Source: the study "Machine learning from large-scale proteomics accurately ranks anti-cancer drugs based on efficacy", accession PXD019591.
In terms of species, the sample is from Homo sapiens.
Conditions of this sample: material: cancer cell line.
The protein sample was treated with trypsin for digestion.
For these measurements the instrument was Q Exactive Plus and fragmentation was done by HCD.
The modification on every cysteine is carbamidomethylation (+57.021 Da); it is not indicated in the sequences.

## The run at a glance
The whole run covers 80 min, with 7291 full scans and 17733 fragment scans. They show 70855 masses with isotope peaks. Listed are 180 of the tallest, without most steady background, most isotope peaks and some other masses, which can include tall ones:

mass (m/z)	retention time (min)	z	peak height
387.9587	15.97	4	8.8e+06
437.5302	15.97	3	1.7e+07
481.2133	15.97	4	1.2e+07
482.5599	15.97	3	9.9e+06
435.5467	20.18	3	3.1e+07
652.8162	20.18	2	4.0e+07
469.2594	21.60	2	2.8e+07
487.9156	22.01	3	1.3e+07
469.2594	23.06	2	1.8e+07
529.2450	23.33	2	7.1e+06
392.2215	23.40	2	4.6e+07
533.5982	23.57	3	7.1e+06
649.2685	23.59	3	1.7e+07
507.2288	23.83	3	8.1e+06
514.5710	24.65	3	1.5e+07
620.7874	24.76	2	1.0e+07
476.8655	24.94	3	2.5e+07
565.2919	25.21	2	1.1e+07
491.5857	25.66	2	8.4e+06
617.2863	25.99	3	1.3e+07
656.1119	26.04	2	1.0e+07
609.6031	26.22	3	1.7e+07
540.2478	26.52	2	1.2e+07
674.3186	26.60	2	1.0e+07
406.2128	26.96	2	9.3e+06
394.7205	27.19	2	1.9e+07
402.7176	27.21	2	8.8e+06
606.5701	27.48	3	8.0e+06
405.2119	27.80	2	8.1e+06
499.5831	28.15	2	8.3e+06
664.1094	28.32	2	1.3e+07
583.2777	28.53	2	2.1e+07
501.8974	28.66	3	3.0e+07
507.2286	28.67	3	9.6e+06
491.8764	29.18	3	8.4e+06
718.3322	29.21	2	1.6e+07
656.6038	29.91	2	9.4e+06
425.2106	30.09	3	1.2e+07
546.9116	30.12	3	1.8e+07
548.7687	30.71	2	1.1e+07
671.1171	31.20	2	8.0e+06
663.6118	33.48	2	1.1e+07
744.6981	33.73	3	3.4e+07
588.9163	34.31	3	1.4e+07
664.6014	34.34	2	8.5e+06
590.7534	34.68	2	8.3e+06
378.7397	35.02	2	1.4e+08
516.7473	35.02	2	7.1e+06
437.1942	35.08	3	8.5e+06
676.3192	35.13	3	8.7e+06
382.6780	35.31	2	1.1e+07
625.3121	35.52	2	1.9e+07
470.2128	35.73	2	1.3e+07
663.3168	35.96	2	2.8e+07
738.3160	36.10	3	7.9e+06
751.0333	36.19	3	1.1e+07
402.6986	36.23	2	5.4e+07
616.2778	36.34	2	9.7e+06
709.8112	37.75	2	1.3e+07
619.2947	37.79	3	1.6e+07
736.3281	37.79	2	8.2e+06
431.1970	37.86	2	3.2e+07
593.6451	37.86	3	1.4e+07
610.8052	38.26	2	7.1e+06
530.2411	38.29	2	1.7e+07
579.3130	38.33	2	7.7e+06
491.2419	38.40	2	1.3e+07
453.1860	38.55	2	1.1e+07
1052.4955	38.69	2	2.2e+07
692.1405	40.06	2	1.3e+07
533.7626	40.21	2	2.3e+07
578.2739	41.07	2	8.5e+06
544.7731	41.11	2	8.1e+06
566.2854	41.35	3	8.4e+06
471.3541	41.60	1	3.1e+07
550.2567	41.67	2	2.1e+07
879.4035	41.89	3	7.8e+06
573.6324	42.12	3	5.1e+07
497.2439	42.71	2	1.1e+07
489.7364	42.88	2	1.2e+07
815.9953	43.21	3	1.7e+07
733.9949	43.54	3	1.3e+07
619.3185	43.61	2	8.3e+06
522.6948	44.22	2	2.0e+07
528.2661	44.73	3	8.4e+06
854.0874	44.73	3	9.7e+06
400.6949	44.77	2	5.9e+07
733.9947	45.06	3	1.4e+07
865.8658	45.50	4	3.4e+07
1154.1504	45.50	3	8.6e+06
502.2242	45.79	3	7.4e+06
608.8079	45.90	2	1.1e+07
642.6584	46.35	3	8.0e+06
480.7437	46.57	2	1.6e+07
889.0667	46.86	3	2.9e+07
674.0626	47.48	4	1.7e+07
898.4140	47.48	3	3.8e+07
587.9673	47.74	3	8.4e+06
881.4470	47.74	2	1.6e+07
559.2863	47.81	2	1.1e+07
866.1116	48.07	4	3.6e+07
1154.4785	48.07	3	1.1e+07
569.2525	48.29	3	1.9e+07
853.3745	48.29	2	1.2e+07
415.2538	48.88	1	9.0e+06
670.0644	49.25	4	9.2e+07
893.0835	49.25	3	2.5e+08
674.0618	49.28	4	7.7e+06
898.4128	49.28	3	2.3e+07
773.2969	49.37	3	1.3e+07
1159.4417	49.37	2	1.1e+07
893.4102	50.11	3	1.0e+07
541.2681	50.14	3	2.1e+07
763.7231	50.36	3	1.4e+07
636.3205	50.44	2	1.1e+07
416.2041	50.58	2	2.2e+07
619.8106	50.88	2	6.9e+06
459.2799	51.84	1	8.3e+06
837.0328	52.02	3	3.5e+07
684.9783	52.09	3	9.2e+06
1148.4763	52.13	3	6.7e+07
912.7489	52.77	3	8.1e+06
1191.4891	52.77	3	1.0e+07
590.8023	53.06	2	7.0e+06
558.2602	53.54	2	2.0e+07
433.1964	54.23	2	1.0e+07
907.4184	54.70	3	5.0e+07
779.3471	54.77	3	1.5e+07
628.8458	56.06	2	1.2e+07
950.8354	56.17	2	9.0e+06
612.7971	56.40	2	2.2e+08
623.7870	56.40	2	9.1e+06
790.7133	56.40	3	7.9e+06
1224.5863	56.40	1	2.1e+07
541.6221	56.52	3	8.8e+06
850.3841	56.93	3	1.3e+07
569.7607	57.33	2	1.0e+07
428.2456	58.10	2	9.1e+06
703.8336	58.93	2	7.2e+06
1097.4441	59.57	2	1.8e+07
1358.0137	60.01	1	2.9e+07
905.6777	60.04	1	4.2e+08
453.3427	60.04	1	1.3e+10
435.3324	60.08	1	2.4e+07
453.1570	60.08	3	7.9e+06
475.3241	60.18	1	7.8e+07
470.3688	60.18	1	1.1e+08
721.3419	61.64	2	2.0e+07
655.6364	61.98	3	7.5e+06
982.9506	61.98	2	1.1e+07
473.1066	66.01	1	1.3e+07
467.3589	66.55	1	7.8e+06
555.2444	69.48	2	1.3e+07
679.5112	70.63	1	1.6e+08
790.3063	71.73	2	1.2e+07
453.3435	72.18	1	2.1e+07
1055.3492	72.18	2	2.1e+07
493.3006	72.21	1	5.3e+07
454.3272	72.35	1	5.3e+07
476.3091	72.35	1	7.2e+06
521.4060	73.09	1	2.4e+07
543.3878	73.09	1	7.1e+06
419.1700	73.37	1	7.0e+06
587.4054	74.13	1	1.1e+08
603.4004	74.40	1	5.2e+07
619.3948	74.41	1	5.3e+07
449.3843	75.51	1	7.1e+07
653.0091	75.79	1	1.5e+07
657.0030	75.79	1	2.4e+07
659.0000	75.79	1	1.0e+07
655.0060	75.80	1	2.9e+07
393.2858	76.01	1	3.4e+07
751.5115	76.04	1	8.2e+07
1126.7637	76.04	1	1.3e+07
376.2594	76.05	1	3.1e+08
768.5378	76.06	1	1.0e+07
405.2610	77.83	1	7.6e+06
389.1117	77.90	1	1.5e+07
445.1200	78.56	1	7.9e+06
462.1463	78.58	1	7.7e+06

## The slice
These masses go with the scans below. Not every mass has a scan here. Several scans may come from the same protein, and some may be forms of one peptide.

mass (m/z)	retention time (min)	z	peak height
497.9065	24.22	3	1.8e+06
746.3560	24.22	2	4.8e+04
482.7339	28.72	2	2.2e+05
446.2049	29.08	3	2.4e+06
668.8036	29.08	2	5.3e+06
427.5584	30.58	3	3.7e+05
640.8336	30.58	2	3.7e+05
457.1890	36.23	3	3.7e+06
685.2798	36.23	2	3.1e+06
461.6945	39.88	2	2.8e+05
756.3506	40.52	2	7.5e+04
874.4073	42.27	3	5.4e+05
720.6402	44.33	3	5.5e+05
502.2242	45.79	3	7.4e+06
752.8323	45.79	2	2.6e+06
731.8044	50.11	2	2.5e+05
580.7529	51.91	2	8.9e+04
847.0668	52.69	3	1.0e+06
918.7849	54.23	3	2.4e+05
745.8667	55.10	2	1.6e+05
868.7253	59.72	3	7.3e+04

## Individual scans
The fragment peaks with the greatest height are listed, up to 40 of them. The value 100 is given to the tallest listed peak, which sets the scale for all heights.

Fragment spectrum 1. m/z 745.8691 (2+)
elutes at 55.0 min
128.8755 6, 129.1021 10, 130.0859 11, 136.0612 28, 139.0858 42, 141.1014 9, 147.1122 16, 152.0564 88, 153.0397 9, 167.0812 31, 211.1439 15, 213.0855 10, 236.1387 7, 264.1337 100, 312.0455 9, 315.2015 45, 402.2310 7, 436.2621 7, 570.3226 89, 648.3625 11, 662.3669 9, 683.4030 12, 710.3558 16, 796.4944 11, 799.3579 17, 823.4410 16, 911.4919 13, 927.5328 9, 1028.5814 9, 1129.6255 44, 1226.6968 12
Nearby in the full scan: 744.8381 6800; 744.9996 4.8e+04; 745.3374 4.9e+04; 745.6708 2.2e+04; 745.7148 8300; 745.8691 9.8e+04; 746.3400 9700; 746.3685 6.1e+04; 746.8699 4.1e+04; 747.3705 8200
Sequence: S[Phospho]PPTTMLLPASPAK
ID confidence: very strong, 99%
Lower-ranked matches: none found
Assignments:
mz,ion
147.1122,y(1)
315.2015,y(3)
402.2310,y(4)
570.3226,y(6)
683.4030,y(7)
796.4944,y(8)
927.5328,y(9)
1028.5814,y(10)
1129.6255,y(11)
1226.6968,y(12)
662.3669,y(13)++
129.1021,y(1)-H2O
130.0859,y(1)-NH3
167.0812,b(2)-H3PO4
264.1337,b(3)-H3PO4
710.3558,b(7)-H3PO4
823.4410,b(8)-H3PO4
211.1439,LP internal

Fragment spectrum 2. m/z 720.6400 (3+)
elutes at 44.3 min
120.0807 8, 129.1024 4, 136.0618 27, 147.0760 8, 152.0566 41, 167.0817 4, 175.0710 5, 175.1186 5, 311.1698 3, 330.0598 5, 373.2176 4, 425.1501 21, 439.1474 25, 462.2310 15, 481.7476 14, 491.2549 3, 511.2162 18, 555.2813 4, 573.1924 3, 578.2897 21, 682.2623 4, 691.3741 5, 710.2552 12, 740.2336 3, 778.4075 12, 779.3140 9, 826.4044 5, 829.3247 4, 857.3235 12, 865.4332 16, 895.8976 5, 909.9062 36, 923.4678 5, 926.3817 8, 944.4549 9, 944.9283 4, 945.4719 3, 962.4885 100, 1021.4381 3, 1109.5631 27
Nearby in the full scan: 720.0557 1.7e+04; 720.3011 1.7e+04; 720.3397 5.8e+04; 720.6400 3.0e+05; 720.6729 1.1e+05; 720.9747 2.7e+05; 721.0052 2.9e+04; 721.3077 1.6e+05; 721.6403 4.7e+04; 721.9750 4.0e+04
Sequence: SSPS[Phospho]TENMHFPSSISSQTR
ID confidence: weak, 60%
Lower-ranked matches: SSPST[Phospho]ENMHFPSSISSQTR (very weak, 35%)
Assignments (first sequence):
mz,ion
175.1186,y(1)
491.2549,y(4)
578.2897,y(5)
691.3741,y(6)
778.4075,y(7)
865.4332,y(8)
962.4885,y(9)
481.7476,y(9)++
1109.5631,y(10)
555.2813,y(10)++
175.0710,b(2)
945.4719,y(9)-NH3
895.8976,y(16)-H3PO4++
147.0760,a(2)
740.2336,PS[Phospho]TENM internal
120.0807,immonium F

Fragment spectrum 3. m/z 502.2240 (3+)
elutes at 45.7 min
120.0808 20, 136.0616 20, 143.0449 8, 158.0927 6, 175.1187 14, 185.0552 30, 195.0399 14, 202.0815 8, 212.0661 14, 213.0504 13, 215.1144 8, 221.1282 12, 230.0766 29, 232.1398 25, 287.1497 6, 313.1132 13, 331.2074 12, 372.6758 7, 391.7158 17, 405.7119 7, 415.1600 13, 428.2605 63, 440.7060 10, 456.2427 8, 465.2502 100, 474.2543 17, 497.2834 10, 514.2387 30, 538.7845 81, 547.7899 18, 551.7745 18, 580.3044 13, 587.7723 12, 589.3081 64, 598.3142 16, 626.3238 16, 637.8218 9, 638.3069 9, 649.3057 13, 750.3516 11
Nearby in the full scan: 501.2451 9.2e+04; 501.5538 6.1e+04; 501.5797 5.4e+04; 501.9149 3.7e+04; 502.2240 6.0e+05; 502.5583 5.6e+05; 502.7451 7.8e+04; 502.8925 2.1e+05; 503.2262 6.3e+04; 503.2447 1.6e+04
Sequence: DNTFFRES[Phospho]PVGR
ID confidence: very strong, 99%
Lower-ranked matches: none found
Assignments:
mz,ion
175.1187,y(1)
232.1398,y(2)
331.2074,y(3)
428.2605,y(4)
440.7060,y(7)++
514.2387,y(8)++
587.7723,y(9)++
230.0766,b(2)
158.0927,y(1)-NH3
215.1144,y(2)-NH3
497.2834,y(5)-H3PO4
626.3238,y(6)-H3PO4
391.7158,y(7)-H3PO4++
465.2502,y(8)-H3PO4++
538.7845,y(9)-H3PO4++
589.3081,y(10)-H3PO4++
212.0661,b(2)-H2O
213.0504,b(2)-NH3
313.1132,b(3)-H2O
202.0815,a(2)
120.0808,immonium F

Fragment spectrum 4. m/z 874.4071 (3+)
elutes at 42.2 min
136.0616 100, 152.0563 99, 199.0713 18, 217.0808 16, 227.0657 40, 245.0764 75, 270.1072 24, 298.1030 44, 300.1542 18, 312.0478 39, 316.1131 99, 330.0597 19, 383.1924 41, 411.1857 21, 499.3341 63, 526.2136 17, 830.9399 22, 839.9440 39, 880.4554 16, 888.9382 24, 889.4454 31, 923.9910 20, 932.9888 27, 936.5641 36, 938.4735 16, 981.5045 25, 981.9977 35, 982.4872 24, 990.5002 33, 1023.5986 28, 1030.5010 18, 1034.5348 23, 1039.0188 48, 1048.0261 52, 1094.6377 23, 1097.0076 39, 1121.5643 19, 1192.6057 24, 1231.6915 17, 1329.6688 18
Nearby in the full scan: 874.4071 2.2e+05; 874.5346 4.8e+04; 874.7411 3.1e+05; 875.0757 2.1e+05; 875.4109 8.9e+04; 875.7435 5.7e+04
Sequence: EDALDDSVSSSSVHASPLASS[Phospho]PVRK
ID confidence: moderate, 80%
Lower-ranked matches: EDALDDSVSSSSVHASPLAS[Phospho]SPVRK (very weak, 20%)
Assignments (first sequence):
mz,ion
499.3341,y(4)
1034.5348,y(9)
1121.5643,y(10)
1192.6057,y(11)
1329.6688,y(12)
888.9382,y(17)++
938.4735,y(18)++
981.9977,y(19)++
1097.0076,y(21)++
245.0764,b(2)
316.1131,b(3)
936.5641,y(9)-H3PO4
1023.5986,y(10)-H3PO4
1094.6377,y(11)-H3PO4
1231.6915,y(12)-H3PO4
839.9440,y(17)-H3PO4++
932.9888,y(19)-H3PO4++
990.5002,y(20)-H3PO4++
1030.5010,y(20)-H2O++
1048.0261,y(21)-H3PO4++
227.0657,b(2)-H2O
298.1030,b(3)-H2O
411.1857,b(4)-H2O
526.2136,b(5)-H2O
217.0808,a(2)
300.1542,DAL internal
889.4454,y(17)++ isotope

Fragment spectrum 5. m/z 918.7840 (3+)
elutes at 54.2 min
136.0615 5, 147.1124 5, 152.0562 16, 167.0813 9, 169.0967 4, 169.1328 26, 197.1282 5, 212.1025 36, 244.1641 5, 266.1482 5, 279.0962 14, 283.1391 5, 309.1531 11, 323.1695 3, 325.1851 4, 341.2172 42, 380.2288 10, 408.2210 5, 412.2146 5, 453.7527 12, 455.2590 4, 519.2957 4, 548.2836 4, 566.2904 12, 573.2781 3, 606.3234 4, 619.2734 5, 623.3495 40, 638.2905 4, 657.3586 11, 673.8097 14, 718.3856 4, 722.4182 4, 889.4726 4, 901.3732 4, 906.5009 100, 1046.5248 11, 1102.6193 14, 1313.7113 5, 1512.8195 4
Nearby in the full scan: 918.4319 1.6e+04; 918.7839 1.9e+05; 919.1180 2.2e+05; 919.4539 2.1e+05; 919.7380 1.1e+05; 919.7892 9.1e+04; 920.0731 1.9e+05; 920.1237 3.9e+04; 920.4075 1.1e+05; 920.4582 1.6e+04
Sequence: YDIPATAATATS[Phospho]PTPNPVPSVPANPPK
ID confidence: weak, 55%
Lower-ranked matches: YDIPATAATATSPT[Phospho]PNPVPSVPANPPK (very weak, 15%); YDIPATAATAT[Phospho]SPTPNPVPSVPANPPK (very weak, 10%); YDIPAT[Phospho]AATATSPTPNPVPSVPANPPK (very weak, 5%)
Assignments (first sequence):
mz,ion
147.1124,y(1)
244.1641,y(2)
341.2172,y(3)
455.2590,y(4)
623.3495,y(6)
722.4182,y(7)
906.5009,y(9)
453.7527,y(9)++
1102.6193,y(11)
1313.7113,y(13)
657.3586,y(13)++
279.0962,b(2)
606.3234,y(6)-NH3
889.4726,y(9)-NH3
169.0967,PA internal
169.1328,PV-CO internal
197.1282,PV internal
212.1025,PN internal
283.1391,PAN internal
309.1531,PNP internal
408.2210,PNPV internal
412.2146,PATAA internal
566.2904,PSVPAN internal

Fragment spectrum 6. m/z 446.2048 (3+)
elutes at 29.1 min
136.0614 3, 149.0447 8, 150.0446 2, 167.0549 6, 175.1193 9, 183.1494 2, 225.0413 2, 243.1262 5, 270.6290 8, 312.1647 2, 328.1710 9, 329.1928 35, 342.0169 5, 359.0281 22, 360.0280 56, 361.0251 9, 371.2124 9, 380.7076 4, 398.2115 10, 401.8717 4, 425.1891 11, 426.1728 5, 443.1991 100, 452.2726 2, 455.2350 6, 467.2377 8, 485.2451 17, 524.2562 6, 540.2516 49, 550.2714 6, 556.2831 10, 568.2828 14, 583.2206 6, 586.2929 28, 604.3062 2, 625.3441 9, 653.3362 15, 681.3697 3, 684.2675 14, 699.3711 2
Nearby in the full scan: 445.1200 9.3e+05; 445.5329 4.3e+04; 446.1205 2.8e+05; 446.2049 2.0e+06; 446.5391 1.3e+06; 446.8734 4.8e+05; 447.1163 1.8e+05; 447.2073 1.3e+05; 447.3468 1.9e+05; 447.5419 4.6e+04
Sequence: RGNDPLTSS[Phospho]PGR
ID confidence: strong, 95%
Lower-ranked matches: RGNDPLTS[Phospho]SPGR (very weak, 5%)
Assignments (first sequence):
mz,ion
175.1193,y(1)
329.1928,y(3)
583.2206,y(5)
684.2675,y(6)
328.1710,b(3)
443.1991,b(4)
540.2516,b(5)
270.6290,b(5)++
653.3362,b(6)
312.1647,y(3)-NH3
398.2115,y(4)-H3PO4
485.2451,y(5)-H3PO4
243.1262,y(5)-H3PO4++
586.2929,y(6)-H3PO4
699.3711,y(7)-H3PO4
425.1891,b(4)-H2O
426.1728,b(4)-NH3
625.3441,a(6)

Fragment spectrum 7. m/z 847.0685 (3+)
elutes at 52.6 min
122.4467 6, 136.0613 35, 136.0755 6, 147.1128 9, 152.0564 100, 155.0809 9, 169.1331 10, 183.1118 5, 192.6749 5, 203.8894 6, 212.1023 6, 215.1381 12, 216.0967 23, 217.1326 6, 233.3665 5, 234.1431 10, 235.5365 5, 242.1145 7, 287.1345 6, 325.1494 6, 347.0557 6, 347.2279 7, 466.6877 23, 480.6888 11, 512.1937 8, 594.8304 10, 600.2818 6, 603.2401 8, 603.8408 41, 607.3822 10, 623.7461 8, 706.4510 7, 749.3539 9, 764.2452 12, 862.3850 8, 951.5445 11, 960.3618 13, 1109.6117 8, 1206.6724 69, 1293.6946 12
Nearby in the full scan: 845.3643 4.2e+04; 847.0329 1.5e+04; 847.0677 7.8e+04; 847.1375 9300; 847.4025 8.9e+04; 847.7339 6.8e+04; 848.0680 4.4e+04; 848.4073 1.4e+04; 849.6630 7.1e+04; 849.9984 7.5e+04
Sequence: SM[Oxidation]AHS[Phospho]PGPVSQASPGTSSAVLFLSK
ID confidence: moderate, 75%
Lower-ranked matches: S[Phospho]M[Oxidation]AHSPGPVSQASPGTSSAVLFLSK (very weak, 20%)
Assignments (first sequence):
mz,ion
147.1128,y(1)
234.1431,y(2)
347.2279,y(3)
607.3822,y(5)
706.4510,y(6)
951.5445,y(9)
1109.6117,y(11)
1206.6724,y(12)
603.8408,y(12)++
1293.6946,y(13)
764.2452,b(7)
960.3618,b(9)
480.6888,b(9)++
623.7461,b(12)++
594.8304,y(12)-H2O++
242.1145,b(3)-CH4SO
512.1937,b(5)-H3PO4
862.3850,b(9)-H3PO4
155.0809,PG internal
216.0967,SQ internal
287.1345,SQA internal

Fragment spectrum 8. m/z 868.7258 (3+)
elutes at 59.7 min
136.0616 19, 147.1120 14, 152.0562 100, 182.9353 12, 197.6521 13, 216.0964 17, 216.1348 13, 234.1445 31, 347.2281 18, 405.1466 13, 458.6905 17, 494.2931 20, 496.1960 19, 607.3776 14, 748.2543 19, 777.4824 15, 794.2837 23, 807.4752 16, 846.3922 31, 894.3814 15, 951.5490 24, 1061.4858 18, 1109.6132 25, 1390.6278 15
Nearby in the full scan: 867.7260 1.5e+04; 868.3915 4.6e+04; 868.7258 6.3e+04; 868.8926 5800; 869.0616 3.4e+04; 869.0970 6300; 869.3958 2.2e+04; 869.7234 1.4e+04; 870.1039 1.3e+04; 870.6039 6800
Sequence: SMAHS[Phospho]PGPVSQAS[Phospho]PGTSSAVLFLSK selected as M+1
ID confidence: moderate, 75%
Lower-ranked matches: S[Phospho]MAHSPGPVSQAS[Phospho]PGTSSAVLFLSK selected as M+1 (very weak, 10%); SMAHS[Phospho]PGPVS[Phospho]QASPGTSSAVLFLSK selected as M+1 (very weak, 5%)
Assignments (first sequence):
mz,ion
147.1120,y(1)
234.1445,y(2)
347.2281,y(3)
494.2931,y(4)
607.3776,y(5)
777.4824,y(7)
951.5490,y(9)
1109.6132,y(11)
748.2543,b(7)
216.1348,y(2)-H2O
496.1960,b(5)-H3PO4
846.3922,b(9)-H3PO4
1061.4858,b(11)-H3PO4
216.0964,SQ internal

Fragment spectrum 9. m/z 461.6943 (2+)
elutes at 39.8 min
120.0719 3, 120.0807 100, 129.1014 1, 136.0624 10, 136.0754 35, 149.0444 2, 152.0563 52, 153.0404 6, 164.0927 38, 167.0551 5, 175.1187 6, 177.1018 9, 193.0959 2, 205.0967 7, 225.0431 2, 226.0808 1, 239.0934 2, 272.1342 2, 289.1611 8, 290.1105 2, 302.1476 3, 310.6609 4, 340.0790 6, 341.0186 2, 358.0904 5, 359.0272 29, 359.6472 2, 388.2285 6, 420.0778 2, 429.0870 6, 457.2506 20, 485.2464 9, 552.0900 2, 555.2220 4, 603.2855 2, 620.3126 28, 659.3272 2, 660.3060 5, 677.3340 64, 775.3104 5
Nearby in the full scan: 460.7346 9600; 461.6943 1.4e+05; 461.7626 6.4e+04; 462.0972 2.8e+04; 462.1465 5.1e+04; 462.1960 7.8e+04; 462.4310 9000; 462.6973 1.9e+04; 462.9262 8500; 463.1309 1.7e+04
Sequence: FGYS[Phospho]VNR
ID confidence: very strong, 99%
Lower-ranked matches: none found
Assignments:
mz,ion
175.1187,y(1)
289.1611,y(2)
388.2285,y(3)
555.2220,y(4)
359.6472,y(5)++
775.3104,y(6)
205.0967,b(2)
272.1342,y(2)-NH3
457.2506,y(4)-H3PO4
620.3126,y(5)-H3PO4
310.6609,y(5)-H3PO4++
677.3340,y(6)-H3PO4
177.1018,a(2)
120.0807,immonium F
136.0754,immonium Y

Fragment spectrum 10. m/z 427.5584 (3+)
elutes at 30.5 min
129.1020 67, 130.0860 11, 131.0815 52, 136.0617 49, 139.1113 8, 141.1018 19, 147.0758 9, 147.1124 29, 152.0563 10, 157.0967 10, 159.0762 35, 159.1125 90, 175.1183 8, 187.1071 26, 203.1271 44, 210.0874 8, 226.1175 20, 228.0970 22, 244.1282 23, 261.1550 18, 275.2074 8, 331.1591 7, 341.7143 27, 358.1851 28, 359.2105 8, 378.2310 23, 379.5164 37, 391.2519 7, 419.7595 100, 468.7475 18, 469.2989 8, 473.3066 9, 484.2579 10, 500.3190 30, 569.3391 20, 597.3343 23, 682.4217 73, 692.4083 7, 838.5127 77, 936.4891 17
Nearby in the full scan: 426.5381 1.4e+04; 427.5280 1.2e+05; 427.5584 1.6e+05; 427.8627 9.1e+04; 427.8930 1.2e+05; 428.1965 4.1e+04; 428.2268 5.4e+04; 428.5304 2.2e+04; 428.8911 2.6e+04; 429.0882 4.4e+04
Sequence: ASSVGVLS[Phospho]PQKK
ID confidence: very strong, 99%
Lower-ranked matches: none found
Assignments:
mz,ion
147.1124,y(1)
275.2074,y(2)
500.3190,y(4)
936.4891,y(8)
468.7475,y(8)++
159.0762,b(2)
129.1020,y(1)-H2O
130.0860,y(1)-NH3
569.3391,y(5)-H3PO4
682.4217,y(6)-H3PO4
341.7143,y(6)-H3PO4++
391.2519,y(7)-H3PO4++
838.5127,y(8)-H3PO4
419.7595,y(8)-H3PO4++
469.2989,y(9)-H3PO4++
228.0970,b(3)-H2O
131.0815,a(2)
157.0967,VG internal
159.1125,SV-CO internal
187.1071,SV internal
226.1175,PQ internal
244.1282,SVG internal
331.1591,SSVG internal

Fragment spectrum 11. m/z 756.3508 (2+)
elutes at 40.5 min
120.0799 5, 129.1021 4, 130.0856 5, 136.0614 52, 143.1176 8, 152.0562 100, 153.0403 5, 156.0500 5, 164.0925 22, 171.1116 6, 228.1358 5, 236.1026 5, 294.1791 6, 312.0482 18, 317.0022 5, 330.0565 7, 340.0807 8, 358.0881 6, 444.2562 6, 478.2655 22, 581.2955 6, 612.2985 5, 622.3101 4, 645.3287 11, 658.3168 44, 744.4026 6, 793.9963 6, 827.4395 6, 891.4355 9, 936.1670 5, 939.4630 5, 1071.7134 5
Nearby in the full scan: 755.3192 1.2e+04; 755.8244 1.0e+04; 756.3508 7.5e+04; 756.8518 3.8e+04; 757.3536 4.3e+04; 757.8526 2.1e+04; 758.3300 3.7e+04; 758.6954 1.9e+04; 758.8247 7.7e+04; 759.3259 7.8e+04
Sequence: VASS[Phospho]PVM[Oxidation]VSNPATR
ID confidence: moderate, 80%
Lower-ranked matches: VAS[Phospho]SPVM[Oxidation]VSNPATR (very weak, 10%)
Assignments (first sequence):
mz,ion
444.2562,y(4)
645.3287,y(6)
744.4026,y(7)
891.4355,y(8)
171.1116,b(2)
827.4395,y(8)-CH4SO
622.3101,y(12)-H3PO4++
143.1176,a(2)

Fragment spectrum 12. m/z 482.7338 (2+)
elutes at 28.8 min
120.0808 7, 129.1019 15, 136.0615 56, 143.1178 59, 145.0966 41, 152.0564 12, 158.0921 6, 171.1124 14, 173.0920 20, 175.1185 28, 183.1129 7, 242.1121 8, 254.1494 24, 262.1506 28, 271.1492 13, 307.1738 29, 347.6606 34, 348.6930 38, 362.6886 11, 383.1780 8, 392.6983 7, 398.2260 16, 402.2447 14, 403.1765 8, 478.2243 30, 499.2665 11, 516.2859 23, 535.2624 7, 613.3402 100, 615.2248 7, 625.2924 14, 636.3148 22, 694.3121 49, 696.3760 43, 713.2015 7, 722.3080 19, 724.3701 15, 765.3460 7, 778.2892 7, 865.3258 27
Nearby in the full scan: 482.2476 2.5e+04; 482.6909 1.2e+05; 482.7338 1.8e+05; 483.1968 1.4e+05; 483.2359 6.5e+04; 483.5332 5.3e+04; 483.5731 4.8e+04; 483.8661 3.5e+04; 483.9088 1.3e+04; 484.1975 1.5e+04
Sequence: AVT[Phospho]PNQVR
ID confidence: very strong, 99%
Lower-ranked matches: none found
Assignments:
mz,ion
175.1185,y(1)
402.2447,y(3)
516.2859,y(4)
613.3402,y(5)
307.1738,y(5)++
171.1124,b(2)
158.0921,y(1)-NH3
696.3760,y(6)-H3PO4
348.6930,y(6)-H3PO4++
398.2260,y(7)-H3PO4++
254.1494,b(3)-H3PO4
143.1178,a(2)

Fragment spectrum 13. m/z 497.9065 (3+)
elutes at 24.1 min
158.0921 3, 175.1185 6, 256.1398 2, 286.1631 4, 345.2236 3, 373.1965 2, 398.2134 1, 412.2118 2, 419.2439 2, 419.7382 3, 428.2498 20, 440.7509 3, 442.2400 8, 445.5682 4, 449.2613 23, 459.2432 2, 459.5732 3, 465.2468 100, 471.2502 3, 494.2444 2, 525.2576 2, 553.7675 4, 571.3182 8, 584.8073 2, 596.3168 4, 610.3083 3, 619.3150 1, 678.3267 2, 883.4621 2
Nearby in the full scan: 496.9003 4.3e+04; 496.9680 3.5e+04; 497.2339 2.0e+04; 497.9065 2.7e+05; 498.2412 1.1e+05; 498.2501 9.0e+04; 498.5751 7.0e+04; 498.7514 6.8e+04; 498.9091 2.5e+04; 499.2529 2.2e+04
Sequence: S[Phospho]RERPSQPEGLR
ID confidence: very strong, 99%
Lower-ranked matches: none found
Assignments:
mz,ion
175.1185,y(1)
345.2236,y(3)
571.3182,y(5)
286.1631,y(5)++
883.4621,y(8)
584.8073,y(10)++
442.2400,y(11)+++
158.0921,y(1)-NH3
256.1398,b(4)-H3PO4++
412.2118,b(7)-H3PO4++
525.2576,b(9)-H3PO4++
553.7675,b(10)-H3PO4++
610.3083,b(11)-H3PO4++
465.2468,precursor-H3PO4+++

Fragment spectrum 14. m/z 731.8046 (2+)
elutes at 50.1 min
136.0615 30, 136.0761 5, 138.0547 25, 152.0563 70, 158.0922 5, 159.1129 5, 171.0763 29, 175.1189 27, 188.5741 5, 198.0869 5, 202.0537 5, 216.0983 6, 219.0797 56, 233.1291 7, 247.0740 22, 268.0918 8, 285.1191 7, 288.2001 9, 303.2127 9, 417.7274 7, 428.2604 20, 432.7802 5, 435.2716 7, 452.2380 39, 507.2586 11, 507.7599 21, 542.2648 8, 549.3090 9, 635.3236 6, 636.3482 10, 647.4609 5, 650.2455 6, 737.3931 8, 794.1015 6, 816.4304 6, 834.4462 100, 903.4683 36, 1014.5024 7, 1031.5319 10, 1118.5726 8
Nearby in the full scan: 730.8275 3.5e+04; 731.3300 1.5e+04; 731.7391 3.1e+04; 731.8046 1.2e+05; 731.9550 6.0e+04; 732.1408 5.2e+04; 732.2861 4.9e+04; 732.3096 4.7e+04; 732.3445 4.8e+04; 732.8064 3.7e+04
Sequence: DMSQS[Phospho]PTSNFIR
ID confidence: very strong, 99%
Lower-ranked matches: none found
Assignments:
mz,ion
175.1189,y(1)
288.2001,y(2)
435.2716,y(3)
549.3090,y(4)
636.3482,y(5)
737.3931,y(6)
834.4462,y(7)
417.7274,y(7)++
247.0740,b(2)
158.0922,y(1)-NH3
816.4304,y(7)-H2O
903.4683,y(8)-H3PO4
452.2380,y(8)-H3PO4++
1031.5319,y(9)-H3PO4
219.0797,a(2)
198.0869,SQ-H2O internal
216.0983,SQ internal

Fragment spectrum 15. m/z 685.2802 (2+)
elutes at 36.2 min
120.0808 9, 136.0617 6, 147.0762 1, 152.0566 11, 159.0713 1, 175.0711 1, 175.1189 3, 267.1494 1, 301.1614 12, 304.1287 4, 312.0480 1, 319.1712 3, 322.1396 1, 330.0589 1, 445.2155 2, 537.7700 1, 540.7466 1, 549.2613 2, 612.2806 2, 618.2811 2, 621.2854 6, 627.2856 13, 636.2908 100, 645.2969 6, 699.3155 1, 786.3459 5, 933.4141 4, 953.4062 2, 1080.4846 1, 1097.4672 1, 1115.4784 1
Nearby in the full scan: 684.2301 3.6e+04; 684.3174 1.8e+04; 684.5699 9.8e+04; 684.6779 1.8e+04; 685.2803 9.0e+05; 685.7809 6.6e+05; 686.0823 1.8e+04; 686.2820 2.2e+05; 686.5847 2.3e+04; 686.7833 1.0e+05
Sequence: SSFFSDRGS[Phospho]GSR
ID confidence: strong, 85%
Lower-ranked matches: none found
Assignments:
mz,ion
175.1189,y(1)
319.1712,y(3)
175.0711,b(2)
322.1396,b(3)
301.1614,y(3)-H2O
445.2155,y(5)-H3PO4
549.2613,y(10)-H3PO4++
304.1287,b(3)-H2O
953.4062,b(9)-H3PO4
1097.4672,b(11)-H3PO4
147.0762,a(2)
636.2908,precursor-H3PO4++
120.0808,immonium F

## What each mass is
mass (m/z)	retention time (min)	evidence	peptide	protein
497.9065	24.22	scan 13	S[Phospho]RERPSQPEGLR	EIF4G1
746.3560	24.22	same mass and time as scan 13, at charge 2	S[Phospho]RERPSQPEGLR	EIF4G1
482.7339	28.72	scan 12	AVT[Phospho]PNQVR	MICAL1
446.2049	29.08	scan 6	RGNDPLTSS[Phospho]PGR (site uncertain)	MCM2
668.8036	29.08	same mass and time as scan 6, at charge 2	RGNDPLTSS[Phospho]PGR (site uncertain)	MCM2
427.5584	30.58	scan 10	ASSVGVLS[Phospho]PQKK	HMGXB4
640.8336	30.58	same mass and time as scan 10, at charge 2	ASSVGVLS[Phospho]PQKK	HMGXB4
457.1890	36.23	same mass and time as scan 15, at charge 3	SSFFSDRGS[Phospho]GSR	DDX3X
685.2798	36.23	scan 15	SSFFSDRGS[Phospho]GSR	DDX3X
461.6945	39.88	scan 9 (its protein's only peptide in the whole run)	FGYS[Phospho]VNR	NOP16 (rests on one peptide)
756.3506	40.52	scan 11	VASS[Phospho]PVM[Oxidation]VSNPATR (site uncertain)	HCFC1
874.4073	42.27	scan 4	EDALDDSVSSSSVHASPLASS[Phospho]PVRK (site uncertain)	RANBP2 (or a close relative)
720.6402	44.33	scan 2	SSPS[Phospho]TENMHFPSSISSQTR (site uncertain)	DENND4A
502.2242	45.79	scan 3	DNTFFRES[Phospho]PVGR	PPHLN1
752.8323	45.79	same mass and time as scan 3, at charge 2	DNTFFRES[Phospho]PVGR	PPHLN1
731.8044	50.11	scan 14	DMSQS[Phospho]PTSNFIR	DOCK10
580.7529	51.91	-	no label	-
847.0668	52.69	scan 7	SM[Oxidation]AHS[Phospho]PGPVSQASPGTSSAVLFLSK (site uncertain)	MICAL1
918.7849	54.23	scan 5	YDIPATAATATS[Phospho]PTPNPVPSVPANPPK (site uncertain)	HCFC1
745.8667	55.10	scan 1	S[Phospho]PPTTMLLPASPAK	HMGXB4
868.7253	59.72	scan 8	SMAHS[Phospho]PGPVSQAS[Phospho]PGTSSAVLFLSK selected as M+1 (site uncertain)	MICAL1

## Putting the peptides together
- Scans 1 and 10: 2 peptides of HMG domain-containing protein 4 (HMGXB4, Q9UGU5). These scans cover residues 490-515 of its 601 residues.
- Scans 5 and 11: 2 peptides of Host cell factor 1 (HCFC1, P51610). These scans cover residues 400-426 and 595-608 of its 2035 residues.
- Scans 7, 8 and 12: 2 peptides of [F-actin]-monooxygenase MICAL1 (MICAL1, Q8TDZ2). These scans cover residues 473-480 and 613-637 of its 1067 residues.